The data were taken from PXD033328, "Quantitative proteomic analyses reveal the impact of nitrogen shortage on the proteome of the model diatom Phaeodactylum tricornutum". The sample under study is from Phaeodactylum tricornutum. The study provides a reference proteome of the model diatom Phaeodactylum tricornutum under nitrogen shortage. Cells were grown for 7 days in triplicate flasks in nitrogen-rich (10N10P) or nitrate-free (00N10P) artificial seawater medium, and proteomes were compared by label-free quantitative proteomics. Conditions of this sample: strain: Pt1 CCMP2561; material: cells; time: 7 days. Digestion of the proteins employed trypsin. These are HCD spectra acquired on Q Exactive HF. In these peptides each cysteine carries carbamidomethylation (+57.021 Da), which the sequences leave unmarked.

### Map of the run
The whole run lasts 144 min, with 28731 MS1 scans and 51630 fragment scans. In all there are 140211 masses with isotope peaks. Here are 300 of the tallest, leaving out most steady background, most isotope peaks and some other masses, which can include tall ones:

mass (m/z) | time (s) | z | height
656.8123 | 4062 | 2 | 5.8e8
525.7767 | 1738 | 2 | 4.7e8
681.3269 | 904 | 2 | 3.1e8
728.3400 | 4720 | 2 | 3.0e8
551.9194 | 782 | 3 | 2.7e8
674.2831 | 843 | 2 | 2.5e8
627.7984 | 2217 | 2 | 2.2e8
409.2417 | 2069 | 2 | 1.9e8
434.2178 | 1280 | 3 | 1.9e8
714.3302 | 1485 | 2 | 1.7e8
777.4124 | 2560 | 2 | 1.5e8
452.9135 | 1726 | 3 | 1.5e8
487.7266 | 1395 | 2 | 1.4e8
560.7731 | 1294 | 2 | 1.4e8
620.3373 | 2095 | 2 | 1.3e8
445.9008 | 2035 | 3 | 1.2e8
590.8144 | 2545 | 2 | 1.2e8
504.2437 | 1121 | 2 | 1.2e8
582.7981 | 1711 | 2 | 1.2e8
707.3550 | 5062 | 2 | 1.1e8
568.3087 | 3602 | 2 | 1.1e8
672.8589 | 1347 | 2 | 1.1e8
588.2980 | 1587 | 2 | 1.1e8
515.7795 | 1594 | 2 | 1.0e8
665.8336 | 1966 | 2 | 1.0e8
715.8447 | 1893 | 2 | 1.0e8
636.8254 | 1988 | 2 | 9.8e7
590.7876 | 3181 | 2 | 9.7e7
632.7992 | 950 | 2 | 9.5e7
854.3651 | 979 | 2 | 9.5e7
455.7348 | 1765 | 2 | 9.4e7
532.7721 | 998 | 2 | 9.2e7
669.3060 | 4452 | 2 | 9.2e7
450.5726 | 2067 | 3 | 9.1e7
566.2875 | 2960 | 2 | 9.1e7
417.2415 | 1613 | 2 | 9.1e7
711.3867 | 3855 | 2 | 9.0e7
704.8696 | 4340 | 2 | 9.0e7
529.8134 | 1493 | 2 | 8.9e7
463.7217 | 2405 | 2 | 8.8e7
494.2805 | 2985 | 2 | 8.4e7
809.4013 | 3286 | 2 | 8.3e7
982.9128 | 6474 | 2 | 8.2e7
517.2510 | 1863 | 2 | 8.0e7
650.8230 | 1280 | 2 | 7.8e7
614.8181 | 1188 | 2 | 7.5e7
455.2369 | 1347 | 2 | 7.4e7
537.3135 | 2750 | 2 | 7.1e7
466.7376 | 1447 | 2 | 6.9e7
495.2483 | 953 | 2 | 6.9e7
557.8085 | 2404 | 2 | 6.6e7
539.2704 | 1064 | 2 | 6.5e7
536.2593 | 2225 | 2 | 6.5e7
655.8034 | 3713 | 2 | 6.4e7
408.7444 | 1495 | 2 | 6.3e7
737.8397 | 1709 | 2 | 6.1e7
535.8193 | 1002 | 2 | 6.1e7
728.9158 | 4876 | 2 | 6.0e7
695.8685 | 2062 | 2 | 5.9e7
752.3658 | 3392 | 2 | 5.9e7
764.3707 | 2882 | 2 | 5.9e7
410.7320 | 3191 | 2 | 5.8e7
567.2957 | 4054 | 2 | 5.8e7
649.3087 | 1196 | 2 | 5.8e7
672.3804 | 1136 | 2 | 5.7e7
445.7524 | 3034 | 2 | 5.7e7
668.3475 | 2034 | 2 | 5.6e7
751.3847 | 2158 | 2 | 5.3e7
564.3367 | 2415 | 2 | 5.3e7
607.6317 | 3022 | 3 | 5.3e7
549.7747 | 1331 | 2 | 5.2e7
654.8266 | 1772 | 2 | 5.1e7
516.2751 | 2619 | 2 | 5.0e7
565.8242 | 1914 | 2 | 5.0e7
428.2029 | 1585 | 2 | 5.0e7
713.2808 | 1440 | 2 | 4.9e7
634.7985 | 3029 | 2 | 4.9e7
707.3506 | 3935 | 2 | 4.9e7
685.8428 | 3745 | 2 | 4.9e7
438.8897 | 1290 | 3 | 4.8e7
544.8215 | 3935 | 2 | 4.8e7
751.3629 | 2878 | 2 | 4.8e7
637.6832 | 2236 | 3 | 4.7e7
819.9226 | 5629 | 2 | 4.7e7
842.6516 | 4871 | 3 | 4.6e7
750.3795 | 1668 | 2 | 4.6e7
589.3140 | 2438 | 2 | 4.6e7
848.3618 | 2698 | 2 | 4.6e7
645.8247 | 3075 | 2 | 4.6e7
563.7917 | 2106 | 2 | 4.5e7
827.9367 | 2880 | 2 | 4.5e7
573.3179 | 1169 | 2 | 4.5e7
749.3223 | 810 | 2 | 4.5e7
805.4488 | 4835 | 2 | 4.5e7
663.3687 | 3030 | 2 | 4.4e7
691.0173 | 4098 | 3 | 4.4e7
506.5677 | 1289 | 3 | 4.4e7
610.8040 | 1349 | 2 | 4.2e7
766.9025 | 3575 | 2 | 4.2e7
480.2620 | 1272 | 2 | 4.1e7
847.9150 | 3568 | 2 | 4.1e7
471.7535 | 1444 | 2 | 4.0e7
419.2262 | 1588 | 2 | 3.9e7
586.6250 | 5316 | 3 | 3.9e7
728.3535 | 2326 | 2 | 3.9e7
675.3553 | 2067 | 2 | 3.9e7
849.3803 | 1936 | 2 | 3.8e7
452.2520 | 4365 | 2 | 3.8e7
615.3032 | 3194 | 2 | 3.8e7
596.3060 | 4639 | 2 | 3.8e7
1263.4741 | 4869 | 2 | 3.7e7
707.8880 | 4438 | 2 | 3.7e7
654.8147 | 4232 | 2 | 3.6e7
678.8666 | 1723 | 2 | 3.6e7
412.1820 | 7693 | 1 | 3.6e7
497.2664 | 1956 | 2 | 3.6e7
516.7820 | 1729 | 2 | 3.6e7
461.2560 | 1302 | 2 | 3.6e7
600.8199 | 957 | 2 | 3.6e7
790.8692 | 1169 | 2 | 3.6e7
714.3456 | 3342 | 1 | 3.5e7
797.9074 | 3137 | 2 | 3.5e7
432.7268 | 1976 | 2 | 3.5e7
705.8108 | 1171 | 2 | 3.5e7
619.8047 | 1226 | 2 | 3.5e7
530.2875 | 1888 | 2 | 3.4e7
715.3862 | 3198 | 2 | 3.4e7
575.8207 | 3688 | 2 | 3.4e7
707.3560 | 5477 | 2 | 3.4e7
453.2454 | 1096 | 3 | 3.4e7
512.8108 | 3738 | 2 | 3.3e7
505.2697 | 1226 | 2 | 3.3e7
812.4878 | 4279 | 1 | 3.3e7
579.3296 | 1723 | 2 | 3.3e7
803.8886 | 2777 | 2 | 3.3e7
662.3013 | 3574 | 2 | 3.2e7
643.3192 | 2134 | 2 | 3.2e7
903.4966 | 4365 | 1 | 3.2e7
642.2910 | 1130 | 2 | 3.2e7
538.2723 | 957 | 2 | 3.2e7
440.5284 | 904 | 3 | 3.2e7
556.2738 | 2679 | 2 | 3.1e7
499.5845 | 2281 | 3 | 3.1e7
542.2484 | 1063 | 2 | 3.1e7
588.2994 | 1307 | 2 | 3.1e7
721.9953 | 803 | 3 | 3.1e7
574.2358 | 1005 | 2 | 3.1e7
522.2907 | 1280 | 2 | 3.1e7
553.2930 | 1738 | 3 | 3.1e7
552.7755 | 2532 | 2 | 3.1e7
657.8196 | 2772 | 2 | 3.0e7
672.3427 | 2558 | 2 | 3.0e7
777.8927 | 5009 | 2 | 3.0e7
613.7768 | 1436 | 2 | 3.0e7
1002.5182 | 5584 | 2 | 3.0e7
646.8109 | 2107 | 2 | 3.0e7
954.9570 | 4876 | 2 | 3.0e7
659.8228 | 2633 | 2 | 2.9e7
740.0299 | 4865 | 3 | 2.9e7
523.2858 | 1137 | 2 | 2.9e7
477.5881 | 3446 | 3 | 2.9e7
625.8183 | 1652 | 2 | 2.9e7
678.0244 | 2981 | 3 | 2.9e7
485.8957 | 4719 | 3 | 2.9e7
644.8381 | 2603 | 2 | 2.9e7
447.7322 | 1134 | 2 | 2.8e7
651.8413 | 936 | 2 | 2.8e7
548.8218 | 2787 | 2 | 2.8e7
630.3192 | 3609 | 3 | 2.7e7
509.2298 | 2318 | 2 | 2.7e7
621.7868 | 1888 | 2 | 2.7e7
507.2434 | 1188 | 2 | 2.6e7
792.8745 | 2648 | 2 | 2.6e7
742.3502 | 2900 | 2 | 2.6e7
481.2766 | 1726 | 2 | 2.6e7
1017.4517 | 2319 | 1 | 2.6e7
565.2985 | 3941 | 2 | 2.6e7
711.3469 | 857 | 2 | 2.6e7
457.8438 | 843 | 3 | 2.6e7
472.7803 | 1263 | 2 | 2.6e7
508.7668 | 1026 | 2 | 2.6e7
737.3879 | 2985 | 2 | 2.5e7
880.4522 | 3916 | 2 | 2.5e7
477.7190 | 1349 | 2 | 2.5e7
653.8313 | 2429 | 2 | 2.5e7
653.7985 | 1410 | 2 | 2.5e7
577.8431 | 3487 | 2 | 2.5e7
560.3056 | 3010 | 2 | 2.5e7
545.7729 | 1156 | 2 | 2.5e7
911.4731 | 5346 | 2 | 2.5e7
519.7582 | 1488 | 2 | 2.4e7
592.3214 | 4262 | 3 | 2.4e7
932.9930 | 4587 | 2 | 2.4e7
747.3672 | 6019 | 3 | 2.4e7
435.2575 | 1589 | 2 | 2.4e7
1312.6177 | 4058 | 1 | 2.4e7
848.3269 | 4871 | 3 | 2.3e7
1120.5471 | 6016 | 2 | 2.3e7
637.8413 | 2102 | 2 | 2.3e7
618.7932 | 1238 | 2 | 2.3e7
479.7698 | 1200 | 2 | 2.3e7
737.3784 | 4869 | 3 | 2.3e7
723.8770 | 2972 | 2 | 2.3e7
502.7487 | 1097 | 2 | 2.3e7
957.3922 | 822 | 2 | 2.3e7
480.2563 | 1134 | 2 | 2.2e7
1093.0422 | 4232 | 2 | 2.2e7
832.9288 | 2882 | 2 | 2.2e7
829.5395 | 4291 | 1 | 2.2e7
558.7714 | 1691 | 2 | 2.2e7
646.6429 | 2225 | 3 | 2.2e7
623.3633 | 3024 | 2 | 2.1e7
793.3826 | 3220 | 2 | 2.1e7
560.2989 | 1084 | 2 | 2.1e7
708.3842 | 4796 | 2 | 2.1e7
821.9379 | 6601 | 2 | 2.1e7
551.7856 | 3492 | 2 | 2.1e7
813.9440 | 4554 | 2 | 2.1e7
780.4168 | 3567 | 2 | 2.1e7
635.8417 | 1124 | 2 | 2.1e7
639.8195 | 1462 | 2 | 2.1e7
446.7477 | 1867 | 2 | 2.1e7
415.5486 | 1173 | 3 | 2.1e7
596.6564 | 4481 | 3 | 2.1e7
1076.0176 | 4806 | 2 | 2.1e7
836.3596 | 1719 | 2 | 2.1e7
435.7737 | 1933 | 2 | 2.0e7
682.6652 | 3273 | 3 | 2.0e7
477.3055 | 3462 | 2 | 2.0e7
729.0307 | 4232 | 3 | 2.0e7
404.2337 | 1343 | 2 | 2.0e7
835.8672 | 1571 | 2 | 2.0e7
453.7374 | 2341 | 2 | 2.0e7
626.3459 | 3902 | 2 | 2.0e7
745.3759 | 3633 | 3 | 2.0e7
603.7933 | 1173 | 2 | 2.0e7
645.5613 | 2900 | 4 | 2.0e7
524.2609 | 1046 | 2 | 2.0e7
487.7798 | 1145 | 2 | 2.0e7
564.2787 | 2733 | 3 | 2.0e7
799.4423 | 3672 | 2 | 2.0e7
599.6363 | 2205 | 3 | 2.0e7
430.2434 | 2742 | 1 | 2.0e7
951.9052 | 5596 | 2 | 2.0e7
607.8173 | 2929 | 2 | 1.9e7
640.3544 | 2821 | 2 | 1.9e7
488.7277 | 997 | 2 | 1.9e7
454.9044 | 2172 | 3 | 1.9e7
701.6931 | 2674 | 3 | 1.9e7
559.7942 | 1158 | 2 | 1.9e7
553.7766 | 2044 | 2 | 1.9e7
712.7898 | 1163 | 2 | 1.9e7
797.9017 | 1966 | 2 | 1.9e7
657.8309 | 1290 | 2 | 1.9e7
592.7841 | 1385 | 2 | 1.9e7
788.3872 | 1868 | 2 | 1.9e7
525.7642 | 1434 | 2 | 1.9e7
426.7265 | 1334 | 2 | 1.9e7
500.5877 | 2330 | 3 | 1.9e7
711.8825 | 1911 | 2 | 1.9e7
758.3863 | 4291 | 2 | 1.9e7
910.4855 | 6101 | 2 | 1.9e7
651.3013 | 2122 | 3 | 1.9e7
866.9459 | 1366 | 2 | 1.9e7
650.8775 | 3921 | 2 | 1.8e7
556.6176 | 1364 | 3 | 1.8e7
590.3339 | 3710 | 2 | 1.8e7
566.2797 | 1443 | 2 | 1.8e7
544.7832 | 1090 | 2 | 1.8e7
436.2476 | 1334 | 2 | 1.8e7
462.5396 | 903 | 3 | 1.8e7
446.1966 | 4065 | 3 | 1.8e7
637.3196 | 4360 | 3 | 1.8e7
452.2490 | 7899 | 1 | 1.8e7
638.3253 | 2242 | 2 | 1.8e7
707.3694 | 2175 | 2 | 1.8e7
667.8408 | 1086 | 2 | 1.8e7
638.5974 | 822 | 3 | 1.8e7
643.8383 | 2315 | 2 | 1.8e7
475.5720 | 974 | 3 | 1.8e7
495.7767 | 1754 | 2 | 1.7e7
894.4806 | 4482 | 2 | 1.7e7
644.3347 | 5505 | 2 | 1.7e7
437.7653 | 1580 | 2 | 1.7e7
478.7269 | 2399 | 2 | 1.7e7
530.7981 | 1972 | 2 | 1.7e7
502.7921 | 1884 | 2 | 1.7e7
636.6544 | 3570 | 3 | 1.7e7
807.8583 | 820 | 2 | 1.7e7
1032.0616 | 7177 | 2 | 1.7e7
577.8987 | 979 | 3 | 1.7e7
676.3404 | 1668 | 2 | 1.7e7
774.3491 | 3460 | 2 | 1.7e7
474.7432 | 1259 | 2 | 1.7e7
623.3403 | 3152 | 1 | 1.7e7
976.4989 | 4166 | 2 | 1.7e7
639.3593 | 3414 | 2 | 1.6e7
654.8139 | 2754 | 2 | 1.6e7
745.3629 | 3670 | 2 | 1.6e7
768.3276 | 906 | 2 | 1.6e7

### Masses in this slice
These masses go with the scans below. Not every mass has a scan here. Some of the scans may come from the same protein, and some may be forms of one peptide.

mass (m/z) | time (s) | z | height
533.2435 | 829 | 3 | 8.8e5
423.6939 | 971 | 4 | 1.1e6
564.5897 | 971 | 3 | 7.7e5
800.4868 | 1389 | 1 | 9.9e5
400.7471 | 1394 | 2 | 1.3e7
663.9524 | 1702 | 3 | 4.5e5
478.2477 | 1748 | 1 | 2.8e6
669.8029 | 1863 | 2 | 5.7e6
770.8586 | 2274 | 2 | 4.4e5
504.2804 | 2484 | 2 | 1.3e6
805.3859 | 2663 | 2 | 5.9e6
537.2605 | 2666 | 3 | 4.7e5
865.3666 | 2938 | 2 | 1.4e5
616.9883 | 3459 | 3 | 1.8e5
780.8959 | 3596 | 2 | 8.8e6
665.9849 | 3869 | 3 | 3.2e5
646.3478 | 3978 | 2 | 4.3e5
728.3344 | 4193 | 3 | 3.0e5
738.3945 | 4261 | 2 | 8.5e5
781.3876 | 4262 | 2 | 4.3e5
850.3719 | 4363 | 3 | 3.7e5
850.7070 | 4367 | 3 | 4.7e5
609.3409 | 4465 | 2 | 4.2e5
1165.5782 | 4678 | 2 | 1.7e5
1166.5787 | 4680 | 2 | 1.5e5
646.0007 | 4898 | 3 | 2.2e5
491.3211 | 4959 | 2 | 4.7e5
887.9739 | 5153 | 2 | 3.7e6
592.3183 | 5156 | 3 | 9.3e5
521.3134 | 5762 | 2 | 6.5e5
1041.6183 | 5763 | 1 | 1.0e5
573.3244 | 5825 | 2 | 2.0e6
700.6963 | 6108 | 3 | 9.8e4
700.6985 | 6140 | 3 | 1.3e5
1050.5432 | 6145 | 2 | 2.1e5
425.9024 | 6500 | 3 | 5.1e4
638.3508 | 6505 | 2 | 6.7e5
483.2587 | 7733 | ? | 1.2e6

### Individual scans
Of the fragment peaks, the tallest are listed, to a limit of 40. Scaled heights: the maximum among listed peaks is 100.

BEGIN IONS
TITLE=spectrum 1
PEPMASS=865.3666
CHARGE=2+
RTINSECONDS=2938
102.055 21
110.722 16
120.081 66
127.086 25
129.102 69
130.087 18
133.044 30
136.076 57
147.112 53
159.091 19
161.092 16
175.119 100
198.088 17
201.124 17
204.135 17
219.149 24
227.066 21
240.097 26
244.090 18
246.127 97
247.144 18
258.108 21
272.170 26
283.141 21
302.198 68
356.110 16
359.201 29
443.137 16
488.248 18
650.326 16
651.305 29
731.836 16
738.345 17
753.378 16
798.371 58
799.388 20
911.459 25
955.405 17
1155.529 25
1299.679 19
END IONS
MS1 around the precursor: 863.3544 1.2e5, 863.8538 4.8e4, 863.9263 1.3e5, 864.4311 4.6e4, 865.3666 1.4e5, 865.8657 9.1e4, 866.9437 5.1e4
Best match: QDESDDELFYESPR
Conf.: confident
Protein: Methyltransferase type 11 domain-containing protein (PTTT1_LOCUS7833, A0A8J9X1U8)
Interpreted peaks:
imm(E): 102.06
imm(F): 120.08
imm(Y): 136.08
y1: 175.12
b2-NH3: 227.07
b2: 244.09
y2: 272.17
b3-NH3: 356.11
y3: 359.20
b4-NH3: 443.14
y4: 488.25
y5: 651.31
y6: 798.37
y7: 911.46
y9: 1155.53

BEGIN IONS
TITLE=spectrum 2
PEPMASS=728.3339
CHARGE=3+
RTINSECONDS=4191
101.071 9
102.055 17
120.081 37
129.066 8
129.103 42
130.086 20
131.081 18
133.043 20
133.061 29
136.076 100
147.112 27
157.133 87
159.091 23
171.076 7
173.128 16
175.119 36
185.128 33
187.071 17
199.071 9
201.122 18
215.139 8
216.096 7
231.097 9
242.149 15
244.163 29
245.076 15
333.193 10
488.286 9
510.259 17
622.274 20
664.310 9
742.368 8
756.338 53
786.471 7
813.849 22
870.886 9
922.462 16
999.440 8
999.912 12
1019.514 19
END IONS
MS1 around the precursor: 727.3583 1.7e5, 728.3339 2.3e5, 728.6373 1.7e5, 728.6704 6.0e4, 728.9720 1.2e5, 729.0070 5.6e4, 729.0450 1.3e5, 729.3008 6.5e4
Best match: AIEEIDGEGVFREDCWTR with an M+1 precursor
Conf.: fairly confident
Protein: coproporphyrinogen oxidase (PTTT1_LOCUS49914, A0A8J9T6A5)
Interpreted peaks:
imm(E): 102.06
imm(F): 120.08
imm(C(cam)): 133.04
a2: 157.13
imm(W): 159.09
y1: 175.12
b2: 185.13
y4: 622.27
y12^2+: 756.34
y13^2+: 813.85
y16^2+: 999.44

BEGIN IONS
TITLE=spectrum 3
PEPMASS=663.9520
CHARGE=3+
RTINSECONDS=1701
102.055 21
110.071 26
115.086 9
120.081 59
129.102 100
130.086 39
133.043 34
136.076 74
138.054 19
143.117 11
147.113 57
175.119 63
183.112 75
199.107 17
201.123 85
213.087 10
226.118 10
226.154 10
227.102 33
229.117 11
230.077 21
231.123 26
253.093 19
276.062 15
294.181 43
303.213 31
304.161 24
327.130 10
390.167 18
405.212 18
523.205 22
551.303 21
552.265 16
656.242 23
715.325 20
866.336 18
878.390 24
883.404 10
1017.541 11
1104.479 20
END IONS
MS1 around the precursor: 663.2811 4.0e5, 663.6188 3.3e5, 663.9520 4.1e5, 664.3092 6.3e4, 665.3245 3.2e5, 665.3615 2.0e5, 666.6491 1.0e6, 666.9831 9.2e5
Best match: EVCDKHDPEYYEEFK with an M+2 precursor
Conf.: confident
Protein: coproporphyrinogen oxidase (PTTT1_LOCUS49914, A0A8J9T6A5)
Interpreted peaks:
a1: 102.06
imm(H): 110.07
imm(F): 120.08
y1-H2O: 129.10
y1-NH3: 130.09
imm(C(cam)): 133.04
imm(Y): 136.08
y1: 147.11
int PE-CO: 199.11
a2: 201.12
int DP: 213.09
int PE: 227.10
b2: 229.12
int HD: 253.09
int CD: 276.06
y2: 294.18
int PEY: 390.17
y3-H2O: 405.21
y4: 552.27
y5: 715.33
b7-H2O: 866.34
y6: 878.39
y8: 1104.48

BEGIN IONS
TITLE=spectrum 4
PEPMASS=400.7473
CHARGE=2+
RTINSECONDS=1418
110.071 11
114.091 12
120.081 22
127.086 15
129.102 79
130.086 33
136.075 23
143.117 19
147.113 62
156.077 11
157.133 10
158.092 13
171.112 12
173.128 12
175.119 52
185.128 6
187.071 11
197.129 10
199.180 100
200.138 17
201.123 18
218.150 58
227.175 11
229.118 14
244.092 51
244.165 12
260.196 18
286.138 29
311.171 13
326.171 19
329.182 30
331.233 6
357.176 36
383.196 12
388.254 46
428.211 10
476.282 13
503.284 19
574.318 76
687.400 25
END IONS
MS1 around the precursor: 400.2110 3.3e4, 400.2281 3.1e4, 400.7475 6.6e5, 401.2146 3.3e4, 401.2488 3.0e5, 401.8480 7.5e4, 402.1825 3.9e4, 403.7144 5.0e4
Best match: IIADGLAK
Conf.: confident
Protein: Phosphoglycerate kinase (PTTT1_LOCUS21198, A0A8J9S5R0)
Interpreted peaks:
y1-H2O: 129.10
y1-NH3: 130.09
int GL-CO: 143.12
y1: 147.11
int IA-CO: 157.13
int GL: 171.11
int IA: 185.13
int AD: 187.07
a2: 199.18
y2-H2O: 200.14
y2-NH3: 201.12
y2: 218.15
b2: 227.18
int ADG: 244.09
int DGL: 286.14
y3: 331.23
int IADG: 357.18
y4: 388.25
y5: 503.28
y6: 574.32
y7: 687.40

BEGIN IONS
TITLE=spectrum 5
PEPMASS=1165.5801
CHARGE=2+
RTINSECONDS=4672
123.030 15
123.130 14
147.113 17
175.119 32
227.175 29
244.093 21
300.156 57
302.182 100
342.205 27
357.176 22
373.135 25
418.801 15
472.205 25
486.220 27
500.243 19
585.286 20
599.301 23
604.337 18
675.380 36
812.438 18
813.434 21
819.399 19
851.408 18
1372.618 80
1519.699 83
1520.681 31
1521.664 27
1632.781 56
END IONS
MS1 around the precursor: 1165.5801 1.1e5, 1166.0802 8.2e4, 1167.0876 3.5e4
Best match: LLDQEVLFGDDCLHAQSTIR
Conf.: confident
Protein: Phosphoglycerate kinase (PTTT1_LOCUS21198, A0A8J9S5R0)
Interpreted peaks:
y1: 175.12
b2: 227.18
int DQ: 244.09
b3: 342.21
int LDQ: 357.18
int DQE: 373.14
int DQEV: 472.21
int LDQE: 486.22
b5: 599.30
y5: 604.34
y6: 675.38
y7: 812.44
y12: 1372.62
y13: 1519.70
y14: 1632.78

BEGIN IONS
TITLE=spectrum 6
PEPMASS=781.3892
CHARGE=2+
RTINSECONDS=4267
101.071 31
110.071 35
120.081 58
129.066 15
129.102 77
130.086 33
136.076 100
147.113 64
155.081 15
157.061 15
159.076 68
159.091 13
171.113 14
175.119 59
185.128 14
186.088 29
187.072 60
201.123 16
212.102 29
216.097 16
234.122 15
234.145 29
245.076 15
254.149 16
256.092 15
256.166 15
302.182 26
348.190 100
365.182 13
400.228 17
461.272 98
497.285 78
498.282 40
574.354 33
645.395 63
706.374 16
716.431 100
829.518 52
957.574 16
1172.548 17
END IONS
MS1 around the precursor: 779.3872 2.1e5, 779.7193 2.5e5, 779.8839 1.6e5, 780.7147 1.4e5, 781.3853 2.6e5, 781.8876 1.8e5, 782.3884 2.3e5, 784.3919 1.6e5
Best match: N(deam)ASSDEQIAAIIGGSK
Conf.: confident
Protein: Phosphoglycerate kinase (PTTT1_LOCUS21198, A0A8J9S5R0)
Interpreted peaks:
imm(Q): 101.07
y1-H2O: 129.10
y1-NH3: 130.09
y1: 147.11
a2: 159.08
int IG: 171.11
int IA: 185.13
b2: 187.07
y2: 234.15
int DE: 245.08
b3-H2O: 256.09
int IAA: 256.17
y4: 348.19
y5: 461.27
y6: 574.35
y7: 645.40
y8: 716.43
y9: 829.52
y10: 957.57

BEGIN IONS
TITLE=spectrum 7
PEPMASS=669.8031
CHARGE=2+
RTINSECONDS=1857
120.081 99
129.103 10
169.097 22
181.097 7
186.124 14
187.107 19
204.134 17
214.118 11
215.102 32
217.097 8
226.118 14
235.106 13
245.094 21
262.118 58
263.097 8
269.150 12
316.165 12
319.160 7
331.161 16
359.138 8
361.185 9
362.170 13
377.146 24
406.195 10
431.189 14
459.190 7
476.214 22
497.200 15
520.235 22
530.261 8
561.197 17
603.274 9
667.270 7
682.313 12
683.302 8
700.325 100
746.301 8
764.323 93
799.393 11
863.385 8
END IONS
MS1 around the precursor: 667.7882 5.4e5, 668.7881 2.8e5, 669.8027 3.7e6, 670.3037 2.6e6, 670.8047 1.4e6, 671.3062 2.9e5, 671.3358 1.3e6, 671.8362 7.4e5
Best match: VDFNVPM(ox)NSDGK
Conf.: confident
Protein: Phosphoglycerate kinase (PTTT1_LOCUS21198, A0A8J9S5R0)
Interpreted peaks:
imm(F): 120.08
y1-H2O: 129.10
y2-H2O: 186.12
a2: 187.11
y2: 204.13
int NV: 214.12
b2: 215.10
int PM(ox): 245.09
int FN: 262.12
y3: 319.16
int PM(ox)N: 359.14
int FNV: 361.19
b3: 362.17
int DFN: 377.15
y4: 406.20
b4-NH3: 459.19
b4: 476.21
y5: 520.24
int PM(ox)NSD: 561.20
y6-CH4SO: 603.27
y6: 667.27
y7-CH4SO: 700.33
y7: 764.32
y8-CH4SO: 799.39
y8: 863.39

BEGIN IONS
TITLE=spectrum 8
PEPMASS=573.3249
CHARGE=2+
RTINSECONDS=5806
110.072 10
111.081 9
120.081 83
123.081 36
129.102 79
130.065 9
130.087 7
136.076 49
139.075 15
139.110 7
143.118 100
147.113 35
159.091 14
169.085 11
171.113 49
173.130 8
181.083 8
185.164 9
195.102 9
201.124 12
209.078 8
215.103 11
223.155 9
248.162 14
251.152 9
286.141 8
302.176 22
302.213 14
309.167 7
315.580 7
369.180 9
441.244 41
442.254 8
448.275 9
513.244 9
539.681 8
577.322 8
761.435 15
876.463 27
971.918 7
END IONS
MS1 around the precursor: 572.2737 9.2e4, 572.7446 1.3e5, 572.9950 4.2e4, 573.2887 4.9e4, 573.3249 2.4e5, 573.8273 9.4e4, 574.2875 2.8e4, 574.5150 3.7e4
Best match: GLVDAIESLTK
Conf.: confident
Protein: Phosphoglycerate kinase (PTTT1_LOCUS21198, A0A8J9S5R0)
Interpreted peaks:
y1-H2O: 129.10
y1-NH3: 130.09
a2: 143.12
y1: 147.11
b2: 171.11
y2: 248.16
int VDA: 286.14
y4: 448.28
y5: 577.32
y7: 761.44
y8: 876.46

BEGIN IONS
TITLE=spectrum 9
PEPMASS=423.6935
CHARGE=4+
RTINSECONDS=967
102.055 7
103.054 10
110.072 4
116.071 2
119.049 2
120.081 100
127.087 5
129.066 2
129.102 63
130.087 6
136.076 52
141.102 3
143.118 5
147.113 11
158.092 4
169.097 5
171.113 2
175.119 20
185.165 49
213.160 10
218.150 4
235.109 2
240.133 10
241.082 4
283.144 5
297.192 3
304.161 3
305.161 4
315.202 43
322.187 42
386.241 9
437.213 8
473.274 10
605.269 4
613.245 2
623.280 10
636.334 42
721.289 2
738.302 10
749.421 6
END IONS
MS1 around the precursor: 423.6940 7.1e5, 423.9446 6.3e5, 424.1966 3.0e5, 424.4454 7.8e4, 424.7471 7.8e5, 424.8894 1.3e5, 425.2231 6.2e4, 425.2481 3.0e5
Best match: FYKEEEKN(deam)GEDFR
Conf.: fairly confident
Protein: Phosphoglycerate kinase (PTTT1_LOCUS21198, A0A8J9S5R0)
Interpreted peaks:
imm(E): 102.06
imm(F): 120.08
imm(Y): 136.08
y1-NH3: 158.09
y1: 175.12
a2: 283.14
y2-NH3: 305.16
y2: 322.19
y3: 437.21
y5-H2O: 605.27
y5: 623.28
y6: 738.30

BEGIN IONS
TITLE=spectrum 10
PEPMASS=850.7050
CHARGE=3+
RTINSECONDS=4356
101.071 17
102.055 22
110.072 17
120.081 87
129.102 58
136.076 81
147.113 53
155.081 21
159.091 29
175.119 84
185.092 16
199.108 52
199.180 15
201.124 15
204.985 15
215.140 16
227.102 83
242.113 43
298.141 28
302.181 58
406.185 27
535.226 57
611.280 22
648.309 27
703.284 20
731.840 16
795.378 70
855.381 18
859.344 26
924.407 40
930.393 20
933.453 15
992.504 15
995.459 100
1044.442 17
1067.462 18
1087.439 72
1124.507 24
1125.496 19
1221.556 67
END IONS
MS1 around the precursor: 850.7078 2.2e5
Best match: WEYDHQVEPGSPEAEFLEACR with an M+1 precursor
Conf.: confident
Protein: coproporphyrinogen oxidase (PTTT1_LOCUS49914, A0A8J9T6A5)
Interpreted peaks:
imm(Q): 101.07
imm(E): 102.06
imm(H): 110.07
imm(F): 120.08
imm(Y): 136.08
int PG: 155.08
imm(W): 159.09
y1: 175.12
int SP: 185.09
int EP-CO: 199.11
int EP: 227.10
int PGS: 242.11
int PEA: 298.14
y3: 406.19
y4: 535.23
y10^2+: 611.28
y5: 648.31
y13^2+: 731.84
y6: 795.38
b6: 859.34
y7: 924.41
y8: 995.46
b8: 1087.44
y9: 1124.51
y10: 1221.56

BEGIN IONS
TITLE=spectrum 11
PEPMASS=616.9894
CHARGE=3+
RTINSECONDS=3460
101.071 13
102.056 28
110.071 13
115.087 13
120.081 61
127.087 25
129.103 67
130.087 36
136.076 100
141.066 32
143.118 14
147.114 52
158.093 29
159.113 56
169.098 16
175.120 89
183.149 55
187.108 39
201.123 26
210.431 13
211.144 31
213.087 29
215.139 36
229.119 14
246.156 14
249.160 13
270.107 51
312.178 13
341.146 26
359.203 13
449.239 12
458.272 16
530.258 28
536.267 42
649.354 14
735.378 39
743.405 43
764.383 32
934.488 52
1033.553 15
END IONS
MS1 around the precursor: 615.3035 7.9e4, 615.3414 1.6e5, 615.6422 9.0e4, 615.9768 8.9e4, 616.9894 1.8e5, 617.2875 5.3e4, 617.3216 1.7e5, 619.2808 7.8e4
Best match: not identified
Part of the spectrum fits: VDPLEEEVGLDISHHR, 3+, precursor 615.64. Ions: y1 175.12, y2 312.18, y3 449.24, y4 536.27, y5 649.35, y6 764.38, y8 934.49, y9 1033.55

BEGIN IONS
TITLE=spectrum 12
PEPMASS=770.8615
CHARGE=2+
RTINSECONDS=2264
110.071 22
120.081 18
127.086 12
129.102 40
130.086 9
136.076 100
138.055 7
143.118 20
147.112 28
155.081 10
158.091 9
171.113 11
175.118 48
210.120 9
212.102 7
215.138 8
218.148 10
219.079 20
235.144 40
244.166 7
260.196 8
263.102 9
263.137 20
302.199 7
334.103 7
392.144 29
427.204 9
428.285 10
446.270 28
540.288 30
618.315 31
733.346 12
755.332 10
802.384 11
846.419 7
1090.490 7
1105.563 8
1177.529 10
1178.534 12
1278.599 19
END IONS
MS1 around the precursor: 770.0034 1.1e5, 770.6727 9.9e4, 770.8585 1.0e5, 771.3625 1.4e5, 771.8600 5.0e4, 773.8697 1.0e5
Best match: VYTSDELDGDTGLR
Conf.: confident
Protein: Peptidase M24 domain-containing protein (PTTT1_LOCUS12734, A0A8J9SS57)
Interpreted peaks:
imm(Y): 136.08
int GL-CO: 143.12
y1-NH3: 158.09
int GL: 171.11
y1: 175.12
a2: 235.14
b2: 263.14
y4: 446.27
y6: 618.32
y7: 733.35
y8: 846.42
y10: 1090.49
y11: 1177.53
y11 isotope: 1178.53
y12: 1278.60

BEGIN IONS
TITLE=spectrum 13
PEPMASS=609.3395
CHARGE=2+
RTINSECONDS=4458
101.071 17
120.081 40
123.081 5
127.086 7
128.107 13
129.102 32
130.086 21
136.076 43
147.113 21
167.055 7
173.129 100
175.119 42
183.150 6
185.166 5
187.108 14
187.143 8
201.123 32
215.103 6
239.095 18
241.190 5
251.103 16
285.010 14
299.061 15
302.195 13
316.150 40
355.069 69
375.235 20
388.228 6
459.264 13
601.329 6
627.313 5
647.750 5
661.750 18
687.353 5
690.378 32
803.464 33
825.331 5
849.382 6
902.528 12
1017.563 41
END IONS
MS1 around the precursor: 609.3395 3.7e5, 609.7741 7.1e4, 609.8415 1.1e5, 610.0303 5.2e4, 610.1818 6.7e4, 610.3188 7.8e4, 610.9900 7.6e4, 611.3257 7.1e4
Best match: TVDVLSLDSIR
Conf.: confident
Protein: chorismate mutase (PHATRDRAFT_43277, B7FR81)
Interpreted peaks:
a2: 173.13
y1: 175.12
int VD-CO: 187.11
b2: 201.12
int VD: 215.10
b3: 316.15
y3: 375.24
y6: 690.38
y7: 803.46
y8: 902.53
y9: 1017.56

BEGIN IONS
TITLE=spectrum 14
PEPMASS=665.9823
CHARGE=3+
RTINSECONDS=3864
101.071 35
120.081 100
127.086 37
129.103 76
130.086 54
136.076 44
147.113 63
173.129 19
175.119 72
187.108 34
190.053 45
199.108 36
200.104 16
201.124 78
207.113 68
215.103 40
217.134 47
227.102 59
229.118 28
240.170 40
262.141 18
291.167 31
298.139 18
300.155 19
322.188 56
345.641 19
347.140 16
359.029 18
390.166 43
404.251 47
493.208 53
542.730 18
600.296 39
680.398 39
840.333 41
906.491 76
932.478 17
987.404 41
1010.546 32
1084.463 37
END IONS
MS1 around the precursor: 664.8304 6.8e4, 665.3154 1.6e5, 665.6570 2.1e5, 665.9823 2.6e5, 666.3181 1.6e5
Best match: DLNKEPTIPFDDNSFDK with an M+1 precursor
Conf.: fairly confident
Protein: Methyltransferase type 11 domain-containing protein (PTTT1_LOCUS7833, A0A8J9X1U8)
Interpreted peaks:
imm(F): 120.08
y1-H2O: 129.10
y1-NH3: 130.09
y1: 147.11
a2: 201.12
b2: 229.12
y2: 262.14
y9^2+: 542.73
b5: 600.30
y7: 840.33
y8: 987.40
y9: 1084.46

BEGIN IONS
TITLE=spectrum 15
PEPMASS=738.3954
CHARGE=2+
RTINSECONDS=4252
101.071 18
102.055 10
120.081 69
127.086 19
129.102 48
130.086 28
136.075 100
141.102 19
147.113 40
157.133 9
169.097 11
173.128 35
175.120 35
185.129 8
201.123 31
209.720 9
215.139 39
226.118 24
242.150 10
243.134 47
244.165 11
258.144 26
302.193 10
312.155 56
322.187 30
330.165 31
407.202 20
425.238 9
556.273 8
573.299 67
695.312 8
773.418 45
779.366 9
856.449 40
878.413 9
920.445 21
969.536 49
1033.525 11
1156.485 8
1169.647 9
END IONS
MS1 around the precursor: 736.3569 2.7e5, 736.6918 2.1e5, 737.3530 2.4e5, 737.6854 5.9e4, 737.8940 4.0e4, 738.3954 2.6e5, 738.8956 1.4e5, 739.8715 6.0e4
Best match: IESILM(ox)SLPETAR
Conf.: confident
Protein: coproporphyrinogen oxidase (PTTT1_LOCUS49914, A0A8J9T6A5)
Interpreted peaks:
imm(E): 102.06
y1: 175.12
a2: 215.14
b2: 243.13
b3-H2O: 312.16
b3: 330.17
b4-H2O: 425.24
y5-NH3: 556.27
y5: 573.30
y7: 773.42
y8-CH4SO: 856.45
y8: 920.45
y9-CH4SO: 969.54
y9: 1033.53
y11-CH4SO: 1169.65

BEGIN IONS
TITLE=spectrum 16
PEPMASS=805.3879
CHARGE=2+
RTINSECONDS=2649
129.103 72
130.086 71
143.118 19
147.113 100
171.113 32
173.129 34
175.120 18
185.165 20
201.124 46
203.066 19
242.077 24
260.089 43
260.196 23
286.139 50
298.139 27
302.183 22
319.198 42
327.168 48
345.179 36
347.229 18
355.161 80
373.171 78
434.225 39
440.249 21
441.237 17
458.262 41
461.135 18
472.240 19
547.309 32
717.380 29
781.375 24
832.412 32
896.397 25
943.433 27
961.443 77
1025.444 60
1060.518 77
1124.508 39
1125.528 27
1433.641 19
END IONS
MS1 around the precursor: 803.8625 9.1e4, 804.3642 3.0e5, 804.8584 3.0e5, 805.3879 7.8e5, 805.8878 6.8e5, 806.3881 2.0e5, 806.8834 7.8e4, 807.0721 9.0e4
Best match: IGDSLVEDSM(ox)IDTAK
Conf.: confident
Protein: Phosphoglycerate kinase (PTTT1_LOCUS21198, A0A8J9S5R0)
Interpreted peaks:
y1-H2O: 129.10
y1-NH3: 130.09
a2: 143.12
y1: 147.11
b2: 171.11
y2-NH3: 201.12
int DS: 203.07
int GDS-H2O: 242.08
int GDS: 260.09
b3: 286.14
y3: 319.20
a4: 345.18
b4-H2O: 355.16
b4: 373.17
y4: 434.23
y5: 547.31
y7-CH4SO: 717.38
y7: 781.38
y8: 896.40
y9-CH4SO: 961.44
y9: 1025.44
y10-CH4SO: 1060.52
y10: 1124.51

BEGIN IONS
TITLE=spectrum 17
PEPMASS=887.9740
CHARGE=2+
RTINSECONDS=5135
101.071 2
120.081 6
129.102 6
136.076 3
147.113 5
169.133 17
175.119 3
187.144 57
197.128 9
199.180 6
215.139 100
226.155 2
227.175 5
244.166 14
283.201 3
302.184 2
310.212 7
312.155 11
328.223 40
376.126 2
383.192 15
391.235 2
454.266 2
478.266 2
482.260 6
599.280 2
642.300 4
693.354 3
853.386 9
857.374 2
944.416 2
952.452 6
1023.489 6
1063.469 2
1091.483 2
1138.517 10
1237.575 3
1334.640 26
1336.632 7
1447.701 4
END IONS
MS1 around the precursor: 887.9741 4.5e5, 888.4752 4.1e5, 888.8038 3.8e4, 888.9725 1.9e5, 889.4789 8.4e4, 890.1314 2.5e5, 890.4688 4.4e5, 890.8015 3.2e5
Best match: TIILPVDAVCSQSFPK
Conf.: confident
Protein: Phosphoglycerate kinase (PTTT1_LOCUS21198, A0A8J9S5R0)
Interpreted peaks:
imm(Q): 101.07
imm(F): 120.08
y1-H2O: 129.10
y1: 147.11
a2: 187.14
b2-H2O: 197.13
int II-CO: 199.18
b2: 215.14
y2-H2O: 226.16
int II: 227.18
y2: 244.17
b3-H2O: 310.21
int PVD: 312.16
b3: 328.22
int CSQ: 376.13
int PVDA: 383.19
y3: 391.24
y4: 478.27
int PVDAV: 482.26
y6: 693.35
y7: 853.39
y8: 952.45
y9: 1023.49
y10: 1138.52
y11: 1237.58
y12: 1334.64

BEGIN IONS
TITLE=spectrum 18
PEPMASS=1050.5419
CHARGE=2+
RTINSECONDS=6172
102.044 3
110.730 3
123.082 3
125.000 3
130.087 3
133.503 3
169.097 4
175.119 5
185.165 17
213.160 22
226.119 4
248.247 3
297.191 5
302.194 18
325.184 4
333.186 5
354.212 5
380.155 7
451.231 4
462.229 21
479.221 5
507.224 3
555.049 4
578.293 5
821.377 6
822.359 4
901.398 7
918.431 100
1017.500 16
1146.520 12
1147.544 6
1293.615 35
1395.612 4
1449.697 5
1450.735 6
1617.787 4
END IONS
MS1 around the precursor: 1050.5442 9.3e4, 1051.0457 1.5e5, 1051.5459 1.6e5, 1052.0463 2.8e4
Best match: IVVNGPAGVFEVPPFDEGTR
Conf.: confident
Protein: Phosphoglycerate kinase (PTTT1_LOCUS21198, A0A8J9S5R0)
Interpreted peaks:
int PA: 169.10
y1: 175.12
a2: 185.17
b2: 213.16
int GPA: 226.12
int PAGV: 325.18
y3: 333.19
y4: 462.23
y7: 821.38
y8-NH3: 901.40
y8: 918.43
y9: 1017.50
y11: 1293.62
y13: 1449.70
y15: 1617.79

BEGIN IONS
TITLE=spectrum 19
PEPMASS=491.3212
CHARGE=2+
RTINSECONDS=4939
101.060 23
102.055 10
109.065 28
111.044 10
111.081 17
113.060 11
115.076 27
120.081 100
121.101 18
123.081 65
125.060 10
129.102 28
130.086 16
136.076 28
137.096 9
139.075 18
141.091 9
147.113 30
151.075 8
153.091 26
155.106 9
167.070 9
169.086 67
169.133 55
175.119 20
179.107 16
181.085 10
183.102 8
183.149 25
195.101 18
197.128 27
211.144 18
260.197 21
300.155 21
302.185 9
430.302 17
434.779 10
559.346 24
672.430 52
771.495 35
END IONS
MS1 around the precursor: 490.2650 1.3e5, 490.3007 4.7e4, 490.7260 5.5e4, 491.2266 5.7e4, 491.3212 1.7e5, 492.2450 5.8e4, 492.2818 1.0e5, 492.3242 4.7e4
Best match: LPVIEGLLK
Conf.: confident
Protein: Phosphoglycerate kinase (PTTT1_LOCUS21198, A0A8J9S5R0)
Interpreted peaks:
imm(E): 102.06
y1-H2O: 129.10
y1-NH3: 130.09
y1: 147.11
a2: 183.15
b2: 211.14
y2: 260.20
int IEG: 300.16
y4: 430.30
y8^2+: 434.78
y5: 559.35
y6: 672.43
y7: 771.50

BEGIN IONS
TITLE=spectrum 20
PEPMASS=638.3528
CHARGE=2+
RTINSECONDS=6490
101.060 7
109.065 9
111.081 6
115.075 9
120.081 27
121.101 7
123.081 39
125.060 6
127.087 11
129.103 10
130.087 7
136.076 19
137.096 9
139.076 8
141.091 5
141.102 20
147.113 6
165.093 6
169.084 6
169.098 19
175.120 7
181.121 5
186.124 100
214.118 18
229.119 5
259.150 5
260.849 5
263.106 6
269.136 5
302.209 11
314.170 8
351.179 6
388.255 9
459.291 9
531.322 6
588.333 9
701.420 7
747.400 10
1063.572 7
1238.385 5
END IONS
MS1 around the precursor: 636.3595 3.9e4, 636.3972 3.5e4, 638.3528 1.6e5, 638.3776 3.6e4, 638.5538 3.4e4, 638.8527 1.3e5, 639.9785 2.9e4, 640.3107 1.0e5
Best match: NVFDVIEALQK
Conf.: confident
Protein: Phosphoglycerate kinase (PTTT1_LOCUS21198, A0A8J9S5R0)
Interpreted peaks:
imm(F): 120.08
y1-H2O: 129.10
y1-NH3: 130.09
y1: 147.11
a2: 186.12
b2: 214.12
int IEA: 314.17
y3: 388.26
y4: 459.29
y5: 588.33
y6: 701.42

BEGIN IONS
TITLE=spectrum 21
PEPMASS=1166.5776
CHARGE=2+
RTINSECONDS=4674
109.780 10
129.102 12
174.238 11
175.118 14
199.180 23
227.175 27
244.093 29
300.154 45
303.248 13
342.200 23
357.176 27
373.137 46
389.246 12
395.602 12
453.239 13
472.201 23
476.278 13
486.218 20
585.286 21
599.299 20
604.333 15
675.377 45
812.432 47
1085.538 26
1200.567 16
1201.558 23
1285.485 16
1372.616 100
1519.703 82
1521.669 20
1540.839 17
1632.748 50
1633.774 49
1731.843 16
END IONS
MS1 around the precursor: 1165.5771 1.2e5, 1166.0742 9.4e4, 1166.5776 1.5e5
Best match: LLDQEVLFGDDCLHAQSTIR with an M+2 precursor
Conf.: confident
Protein: Phosphoglycerate kinase (PTTT1_LOCUS21198, A0A8J9S5R0)
Interpreted peaks:
y1: 175.12
a2: 199.18
b2: 227.18
int DQ: 244.09
b3: 342.20
int LDQ: 357.18
y3: 389.25
b4-NH3: 453.24
int DQEV: 472.20
y4: 476.28
int LDQE: 486.22
b5: 599.30
y5: 604.33
y6: 675.38
y7: 812.43
y9: 1085.54
y10: 1200.57
y12: 1372.62
y13: 1519.70
y14: 1632.75
y15: 1731.84

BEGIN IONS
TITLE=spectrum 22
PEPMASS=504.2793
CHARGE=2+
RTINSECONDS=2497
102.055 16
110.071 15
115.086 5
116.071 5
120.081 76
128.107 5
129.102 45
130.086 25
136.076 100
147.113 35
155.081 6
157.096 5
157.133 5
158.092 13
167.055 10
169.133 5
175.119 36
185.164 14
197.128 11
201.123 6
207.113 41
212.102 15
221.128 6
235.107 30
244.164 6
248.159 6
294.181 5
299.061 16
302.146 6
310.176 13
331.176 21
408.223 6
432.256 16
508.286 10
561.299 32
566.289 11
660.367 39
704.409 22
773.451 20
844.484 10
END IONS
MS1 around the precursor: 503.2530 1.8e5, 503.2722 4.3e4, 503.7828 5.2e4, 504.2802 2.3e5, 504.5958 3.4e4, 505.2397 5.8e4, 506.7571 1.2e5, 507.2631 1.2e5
Best match: YAIVEISGR
Conf.: confident
Protein: Large ribosomal subunit protein bL21c (rpl21, A0T0G3)
Interpreted peaks:
imm(E): 102.06
imm(Y): 136.08
y1-NH3: 158.09
y1: 175.12
int IS: 201.12
a2: 207.11
b2: 235.11
y3-NH3: 302.15
y4: 432.26
y5: 561.30
y6: 660.37
y7: 773.45
y8: 844.48

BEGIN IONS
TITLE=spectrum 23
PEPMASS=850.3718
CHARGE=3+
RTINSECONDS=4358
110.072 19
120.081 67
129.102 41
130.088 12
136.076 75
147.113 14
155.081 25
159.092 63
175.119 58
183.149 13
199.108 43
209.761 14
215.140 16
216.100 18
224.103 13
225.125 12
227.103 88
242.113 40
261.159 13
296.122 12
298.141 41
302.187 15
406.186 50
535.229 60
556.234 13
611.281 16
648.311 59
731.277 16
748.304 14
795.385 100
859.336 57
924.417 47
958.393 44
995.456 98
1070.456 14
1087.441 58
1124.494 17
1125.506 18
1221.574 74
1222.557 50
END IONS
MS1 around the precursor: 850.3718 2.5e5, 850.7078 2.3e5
Best match: WEYDHQVEPGSPEAEFLEACR
Conf.: confident
Protein: coproporphyrinogen oxidase (PTTT1_LOCUS49914, A0A8J9T6A5)
Interpreted peaks:
imm(H): 110.07
imm(F): 120.08
imm(Y): 136.08
int PG: 155.08
imm(W): 159.09
y1: 175.12
int EP-CO: 199.11
int PGS-H2O: 224.10
int EP: 227.10
int PGS: 242.11
int FL: 261.16
int PEA: 298.14
y3: 406.19
y4: 535.23
y10^2+: 611.28
y5: 648.31
b5: 731.28
y6: 795.39
b6: 859.34
y7: 924.42
b7: 958.39
y8: 995.46
b8: 1087.44
y9: 1124.49
y9 isotope: 1125.51
y10: 1221.57

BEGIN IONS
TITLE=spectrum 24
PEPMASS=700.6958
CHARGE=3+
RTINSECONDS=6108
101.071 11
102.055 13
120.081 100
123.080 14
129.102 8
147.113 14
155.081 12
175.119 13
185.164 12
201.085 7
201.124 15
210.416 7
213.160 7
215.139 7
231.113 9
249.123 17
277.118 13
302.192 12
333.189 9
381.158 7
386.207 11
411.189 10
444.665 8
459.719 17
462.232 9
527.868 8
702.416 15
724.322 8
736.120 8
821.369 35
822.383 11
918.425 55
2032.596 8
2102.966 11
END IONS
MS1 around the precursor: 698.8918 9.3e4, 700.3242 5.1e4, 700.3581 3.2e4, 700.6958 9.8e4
The same neutral mass as scan 18, in a different charge state. The peaks in common include that scan's b2, y1, y3, y4, y7 and y8.
Best match: IVVNGPAGVFEVPPFDEGTR
Conf.: fairly confident
Protein: Phosphoglycerate kinase (PTTT1_LOCUS21198, A0A8J9S5R0)
Interpreted peaks:
imm(E): 102.06
imm(F): 120.08
int GP: 155.08
y1: 175.12
a2: 185.16
b2: 213.16
int FE-CO: 249.12
int FE: 277.12
y3: 333.19
y7^2+: 411.19
y8^2+: 459.72
y4: 462.23
y6: 724.32
y7: 821.37
y8: 918.43

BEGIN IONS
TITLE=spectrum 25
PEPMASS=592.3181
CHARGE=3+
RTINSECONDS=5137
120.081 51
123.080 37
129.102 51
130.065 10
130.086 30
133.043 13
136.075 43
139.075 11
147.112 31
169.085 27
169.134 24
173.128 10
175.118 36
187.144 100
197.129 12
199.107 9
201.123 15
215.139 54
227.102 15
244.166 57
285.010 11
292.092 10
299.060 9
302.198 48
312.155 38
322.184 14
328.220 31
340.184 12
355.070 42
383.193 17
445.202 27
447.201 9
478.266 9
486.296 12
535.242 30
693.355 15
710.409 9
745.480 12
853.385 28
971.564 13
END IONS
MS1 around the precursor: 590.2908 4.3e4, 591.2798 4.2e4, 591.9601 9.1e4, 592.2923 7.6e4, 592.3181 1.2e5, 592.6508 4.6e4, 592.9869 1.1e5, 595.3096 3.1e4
Same neutral mass as scan 17, in a different charge state and at about the same time. Recurring here: scan 17's b2, b3, y1, y2, y4, y6 and y7.
Best match: TIILPVDAVCSQSFPK
Conf.: fairly confident
Protein: Phosphoglycerate kinase (PTTT1_LOCUS21198, A0A8J9S5R0)
Interpreted peaks:
imm(F): 120.08
y1-H2O: 129.10
y1-NH3: 130.09
imm(C(cam)): 133.04
y1: 147.11
a2: 187.14
b2-H2O: 197.13
b2: 215.14
y2: 244.17
int PVD: 312.16
b3: 328.22
int PVDA: 383.19
y4: 478.27
y6: 693.36
y7: 853.39

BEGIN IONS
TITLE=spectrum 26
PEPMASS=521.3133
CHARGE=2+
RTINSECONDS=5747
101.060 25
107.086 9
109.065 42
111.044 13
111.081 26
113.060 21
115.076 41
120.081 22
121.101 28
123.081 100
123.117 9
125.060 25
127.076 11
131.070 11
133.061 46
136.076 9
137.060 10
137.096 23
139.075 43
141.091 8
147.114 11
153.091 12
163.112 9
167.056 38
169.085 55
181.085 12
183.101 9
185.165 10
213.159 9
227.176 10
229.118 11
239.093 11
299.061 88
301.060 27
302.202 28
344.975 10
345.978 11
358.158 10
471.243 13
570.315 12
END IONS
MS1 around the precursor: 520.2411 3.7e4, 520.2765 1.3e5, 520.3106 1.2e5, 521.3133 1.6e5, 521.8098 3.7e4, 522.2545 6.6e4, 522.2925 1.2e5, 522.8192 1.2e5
Best match: VLIEDIIIN
Conf.: fairly confident
Protein: Large ribosomal subunit protein bL21c (rpl21, A0T0G3)
Interpreted peaks:
y1: 133.06
a2: 185.17
b2: 213.16
y2-NH3: 229.12
b5: 570.32

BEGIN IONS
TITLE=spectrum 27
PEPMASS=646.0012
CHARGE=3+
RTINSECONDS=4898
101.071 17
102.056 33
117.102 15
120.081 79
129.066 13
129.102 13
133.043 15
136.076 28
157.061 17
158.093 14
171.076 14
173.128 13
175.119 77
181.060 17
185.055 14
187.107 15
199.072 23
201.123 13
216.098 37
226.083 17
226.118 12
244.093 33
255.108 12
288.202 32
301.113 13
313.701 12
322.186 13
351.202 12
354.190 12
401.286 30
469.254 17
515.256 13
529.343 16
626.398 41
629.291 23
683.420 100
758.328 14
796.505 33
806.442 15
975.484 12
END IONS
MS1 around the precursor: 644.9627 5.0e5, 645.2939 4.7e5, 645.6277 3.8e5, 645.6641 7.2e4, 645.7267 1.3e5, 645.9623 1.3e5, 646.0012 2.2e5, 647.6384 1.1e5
Best match: NGTVSVVGGGDSVAALEAFGK with an M+1 precursor
Conf.: tentative
Protein: Phosphoglycerate kinase (PTTT1_LOCUS21198, A0A8J9S5R0), if the peptide is right
Interpreted peaks:
imm(E): 102.06
imm(F): 120.08
y1-H2O: 129.10
y2-NH3: 187.11
b3-H2O: 255.11
y3: 351.20
y8: 806.44

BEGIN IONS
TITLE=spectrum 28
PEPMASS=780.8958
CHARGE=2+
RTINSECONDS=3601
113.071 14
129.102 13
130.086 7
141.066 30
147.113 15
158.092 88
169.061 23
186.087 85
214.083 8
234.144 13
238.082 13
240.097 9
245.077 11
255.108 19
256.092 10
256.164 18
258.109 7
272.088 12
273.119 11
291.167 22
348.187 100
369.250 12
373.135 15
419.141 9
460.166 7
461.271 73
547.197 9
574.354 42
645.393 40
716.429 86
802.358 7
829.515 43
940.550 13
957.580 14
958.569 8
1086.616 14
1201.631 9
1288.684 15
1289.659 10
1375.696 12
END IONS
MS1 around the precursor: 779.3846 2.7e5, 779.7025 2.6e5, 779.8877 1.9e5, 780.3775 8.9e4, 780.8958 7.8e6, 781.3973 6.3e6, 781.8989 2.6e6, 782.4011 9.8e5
Against scan 6, this peptide measures about 0.99 Da lighter. Recurring here: scan 6's y2, y4, y5, y6, y7, y8, y9 and y10. Moved by the same mass: scan 6's b2 to 186.09.
Best match: NASSDEQIAAIIGGSK
Conf.: confident
Protein: Phosphoglycerate kinase (PTTT1_LOCUS21198, A0A8J9S5R0)
Interpreted peaks:
y1-H2O: 129.10
y1-NH3: 130.09
y1: 147.11
a2: 158.09
b2-NH3: 169.06
b2: 186.09
y2: 234.14
int EQ-H2O: 240.10
int DE: 245.08
b3-H2O: 255.11
b3-NH3: 256.09
int IAA: 256.16
int EQ: 258.11
b3: 273.12
y3: 291.17
y4: 348.19
int IAAI: 369.25
int DEQ: 373.14
int SSDE: 419.14
int SDEQ: 460.17
y5: 461.27
y6: 574.35
y7: 645.39
y8: 716.43
y9: 829.52
y10-NH3: 940.55
y10: 957.58
y11: 1086.62
y12: 1201.63
y13: 1288.68
y14: 1375.70

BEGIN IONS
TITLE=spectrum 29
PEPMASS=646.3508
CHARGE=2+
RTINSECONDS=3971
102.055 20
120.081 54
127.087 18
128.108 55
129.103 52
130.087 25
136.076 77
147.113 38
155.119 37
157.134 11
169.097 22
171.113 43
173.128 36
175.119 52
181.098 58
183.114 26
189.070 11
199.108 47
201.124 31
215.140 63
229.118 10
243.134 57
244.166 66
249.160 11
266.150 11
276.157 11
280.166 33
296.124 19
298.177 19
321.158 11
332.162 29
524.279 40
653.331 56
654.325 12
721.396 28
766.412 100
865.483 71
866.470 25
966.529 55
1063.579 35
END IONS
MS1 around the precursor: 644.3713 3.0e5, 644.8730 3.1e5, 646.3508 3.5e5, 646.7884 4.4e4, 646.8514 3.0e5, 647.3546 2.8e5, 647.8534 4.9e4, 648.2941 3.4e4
Best match: IDPTVIESVYR
Conf.: confident
Protein: chorismate mutase (PHATRDRAFT_43277, B7FR81)
Interpreted peaks:
imm(E): 102.06
imm(Y): 136.08
y1: 175.12
a2: 201.12
b2: 229.12
a3: 298.18
y2-NH3: 321.16
y4: 524.28
y5: 653.33
y6: 766.41
y7: 865.48
y8: 966.53
y9: 1063.58

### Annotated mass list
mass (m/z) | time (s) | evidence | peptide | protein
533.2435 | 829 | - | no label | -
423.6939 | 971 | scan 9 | FYKEEEKN(deam)GEDFR | Phosphoglycerate kinase (A0A8J9S5R0)
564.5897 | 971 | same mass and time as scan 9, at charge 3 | FYKEEEKN(deam)GEDFR | Phosphoglycerate kinase (A0A8J9S5R0)
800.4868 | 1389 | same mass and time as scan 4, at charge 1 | IIADGLAK | Phosphoglycerate kinase (A0A8J9S5R0)
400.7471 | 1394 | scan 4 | IIADGLAK | Phosphoglycerate kinase (A0A8J9S5R0)
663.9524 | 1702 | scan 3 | EVCDKHDPEYYEEFK with an M+2 precursor | coproporphyrinogen oxidase (A0A8J9T6A5)
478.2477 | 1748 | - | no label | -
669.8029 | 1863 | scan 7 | VDFNVPM(ox)NSDGK | Phosphoglycerate kinase (A0A8J9S5R0)
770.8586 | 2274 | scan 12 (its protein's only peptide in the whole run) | VYTSDELDGDTGLR | Peptidase M24 domain-containing protein (A0A8J9SS57) (rests on one peptide)
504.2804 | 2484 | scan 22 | YAIVEISGR | rpl21
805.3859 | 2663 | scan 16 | IGDSLVEDSM(ox)IDTAK | Phosphoglycerate kinase (A0A8J9S5R0)
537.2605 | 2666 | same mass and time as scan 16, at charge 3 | IGDSLVEDSM(ox)IDTAK | Phosphoglycerate kinase (A0A8J9S5R0)
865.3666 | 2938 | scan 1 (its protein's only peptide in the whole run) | QDESDDELFYESPR | Methyltransferase type 11 domain-containing protein (A0A8J9X1U8) (rests on one peptide)
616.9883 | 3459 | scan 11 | no label | -
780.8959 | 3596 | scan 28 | NASSDEQIAAIIGGSK | Phosphoglycerate kinase (A0A8J9S5R0)
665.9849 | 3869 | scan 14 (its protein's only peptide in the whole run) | DLNKEPTIPFDDNSFDK with an M+1 precursor | Methyltransferase type 11 domain-containing protein (A0A8J9X1U8) (rests on one peptide)
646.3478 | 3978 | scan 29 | IDPTVIESVYR | chorismate mutase (B7FR81)
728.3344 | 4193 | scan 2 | AIEEIDGEGVFREDCWTR with an M+1 precursor | coproporphyrinogen oxidase (A0A8J9T6A5)
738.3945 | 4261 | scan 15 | IESILM(ox)SLPETAR | coproporphyrinogen oxidase (A0A8J9T6A5)
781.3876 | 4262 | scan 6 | N(deam)ASSDEQIAAIIGGSK | Phosphoglycerate kinase (A0A8J9S5R0)
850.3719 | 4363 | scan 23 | WEYDHQVEPGSPEAEFLEACR | coproporphyrinogen oxidase (A0A8J9T6A5)
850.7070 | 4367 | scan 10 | WEYDHQVEPGSPEAEFLEACR with an M+1 precursor | coproporphyrinogen oxidase (A0A8J9T6A5)
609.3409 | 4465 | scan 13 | TVDVLSLDSIR | chorismate mutase (B7FR81)
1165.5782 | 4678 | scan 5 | LLDQEVLFGDDCLHAQSTIR | Phosphoglycerate kinase (A0A8J9S5R0)
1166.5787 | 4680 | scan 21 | LLDQEVLFGDDCLHAQSTIR with an M+2 precursor | Phosphoglycerate kinase (A0A8J9S5R0)
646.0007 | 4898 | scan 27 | NGTVSVVGGGDSVAALEAFGK with an M+1 precursor (uncertain) | Phosphoglycerate kinase (A0A8J9S5R0), if the peptide is right
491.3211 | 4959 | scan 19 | LPVIEGLLK | Phosphoglycerate kinase (A0A8J9S5R0)
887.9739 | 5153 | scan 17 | TIILPVDAVCSQSFPK | Phosphoglycerate kinase (A0A8J9S5R0)
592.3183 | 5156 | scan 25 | TIILPVDAVCSQSFPK | Phosphoglycerate kinase (A0A8J9S5R0)
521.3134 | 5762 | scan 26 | VLIEDIIIN | rpl21
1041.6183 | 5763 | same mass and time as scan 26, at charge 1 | VLIEDIIIN | rpl21
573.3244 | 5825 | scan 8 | GLVDAIESLTK | Phosphoglycerate kinase (A0A8J9S5R0)
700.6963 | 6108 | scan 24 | IVVNGPAGVFEVPPFDEGTR | Phosphoglycerate kinase (A0A8J9S5R0)
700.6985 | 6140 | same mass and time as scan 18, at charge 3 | IVVNGPAGVFEVPPFDEGTR | Phosphoglycerate kinase (A0A8J9S5R0)
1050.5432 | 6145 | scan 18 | IVVNGPAGVFEVPPFDEGTR | Phosphoglycerate kinase (A0A8J9S5R0)
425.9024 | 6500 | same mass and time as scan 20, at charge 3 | NVFDVIEALQK | Phosphoglycerate kinase (A0A8J9S5R0)
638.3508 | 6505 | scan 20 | NVFDVIEALQK | Phosphoglycerate kinase (A0A8J9S5R0)
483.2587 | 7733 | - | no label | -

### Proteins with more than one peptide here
- Scans 1 and 14: 2 peptides of Methyltransferase type 11 domain-containing protein (PTTT1_LOCUS7833, A0A8J9X1U8). These scans cover residues 34-47 and 117-133 of its 229 residues.
- Scans 2, 3, 10, 15 and 23: 4 peptides of coproporphyrinogen oxidase (PTTT1_LOCUS49914, A0A8J9T6A5). These scans cover residues 19-36, 154-168 and 265-298 of its 304 residues.
- Scans 4, 5, 6, 7, 8, 9, 16, 17, 18, 19, 20, 21, 24, 25 and 28: 11 peptides of Phosphoglycerate kinase (PTTT1_LOCUS21198, A0A8J9S5R0). These scans cover residues 17-27, 37-48, 112-131, 148-160, 214-229, 234-242, 265-279, 291-306, 341-348 and 352-382 of its 436 residues. Scan 27 may belong here too.
- Scans 13 and 29: 2 peptides of chorismate mutase (PHATRDRAFT_43277, B7FR81). These scans cover residues 11-21 and 259-269 of its 299 residues.
- Scans 22 and 26: 2 peptides of Large ribosomal subunit protein bL21c (rpl21, A0T0G3). These scans cover residues 3-11 and 97-105 of its 105 residues.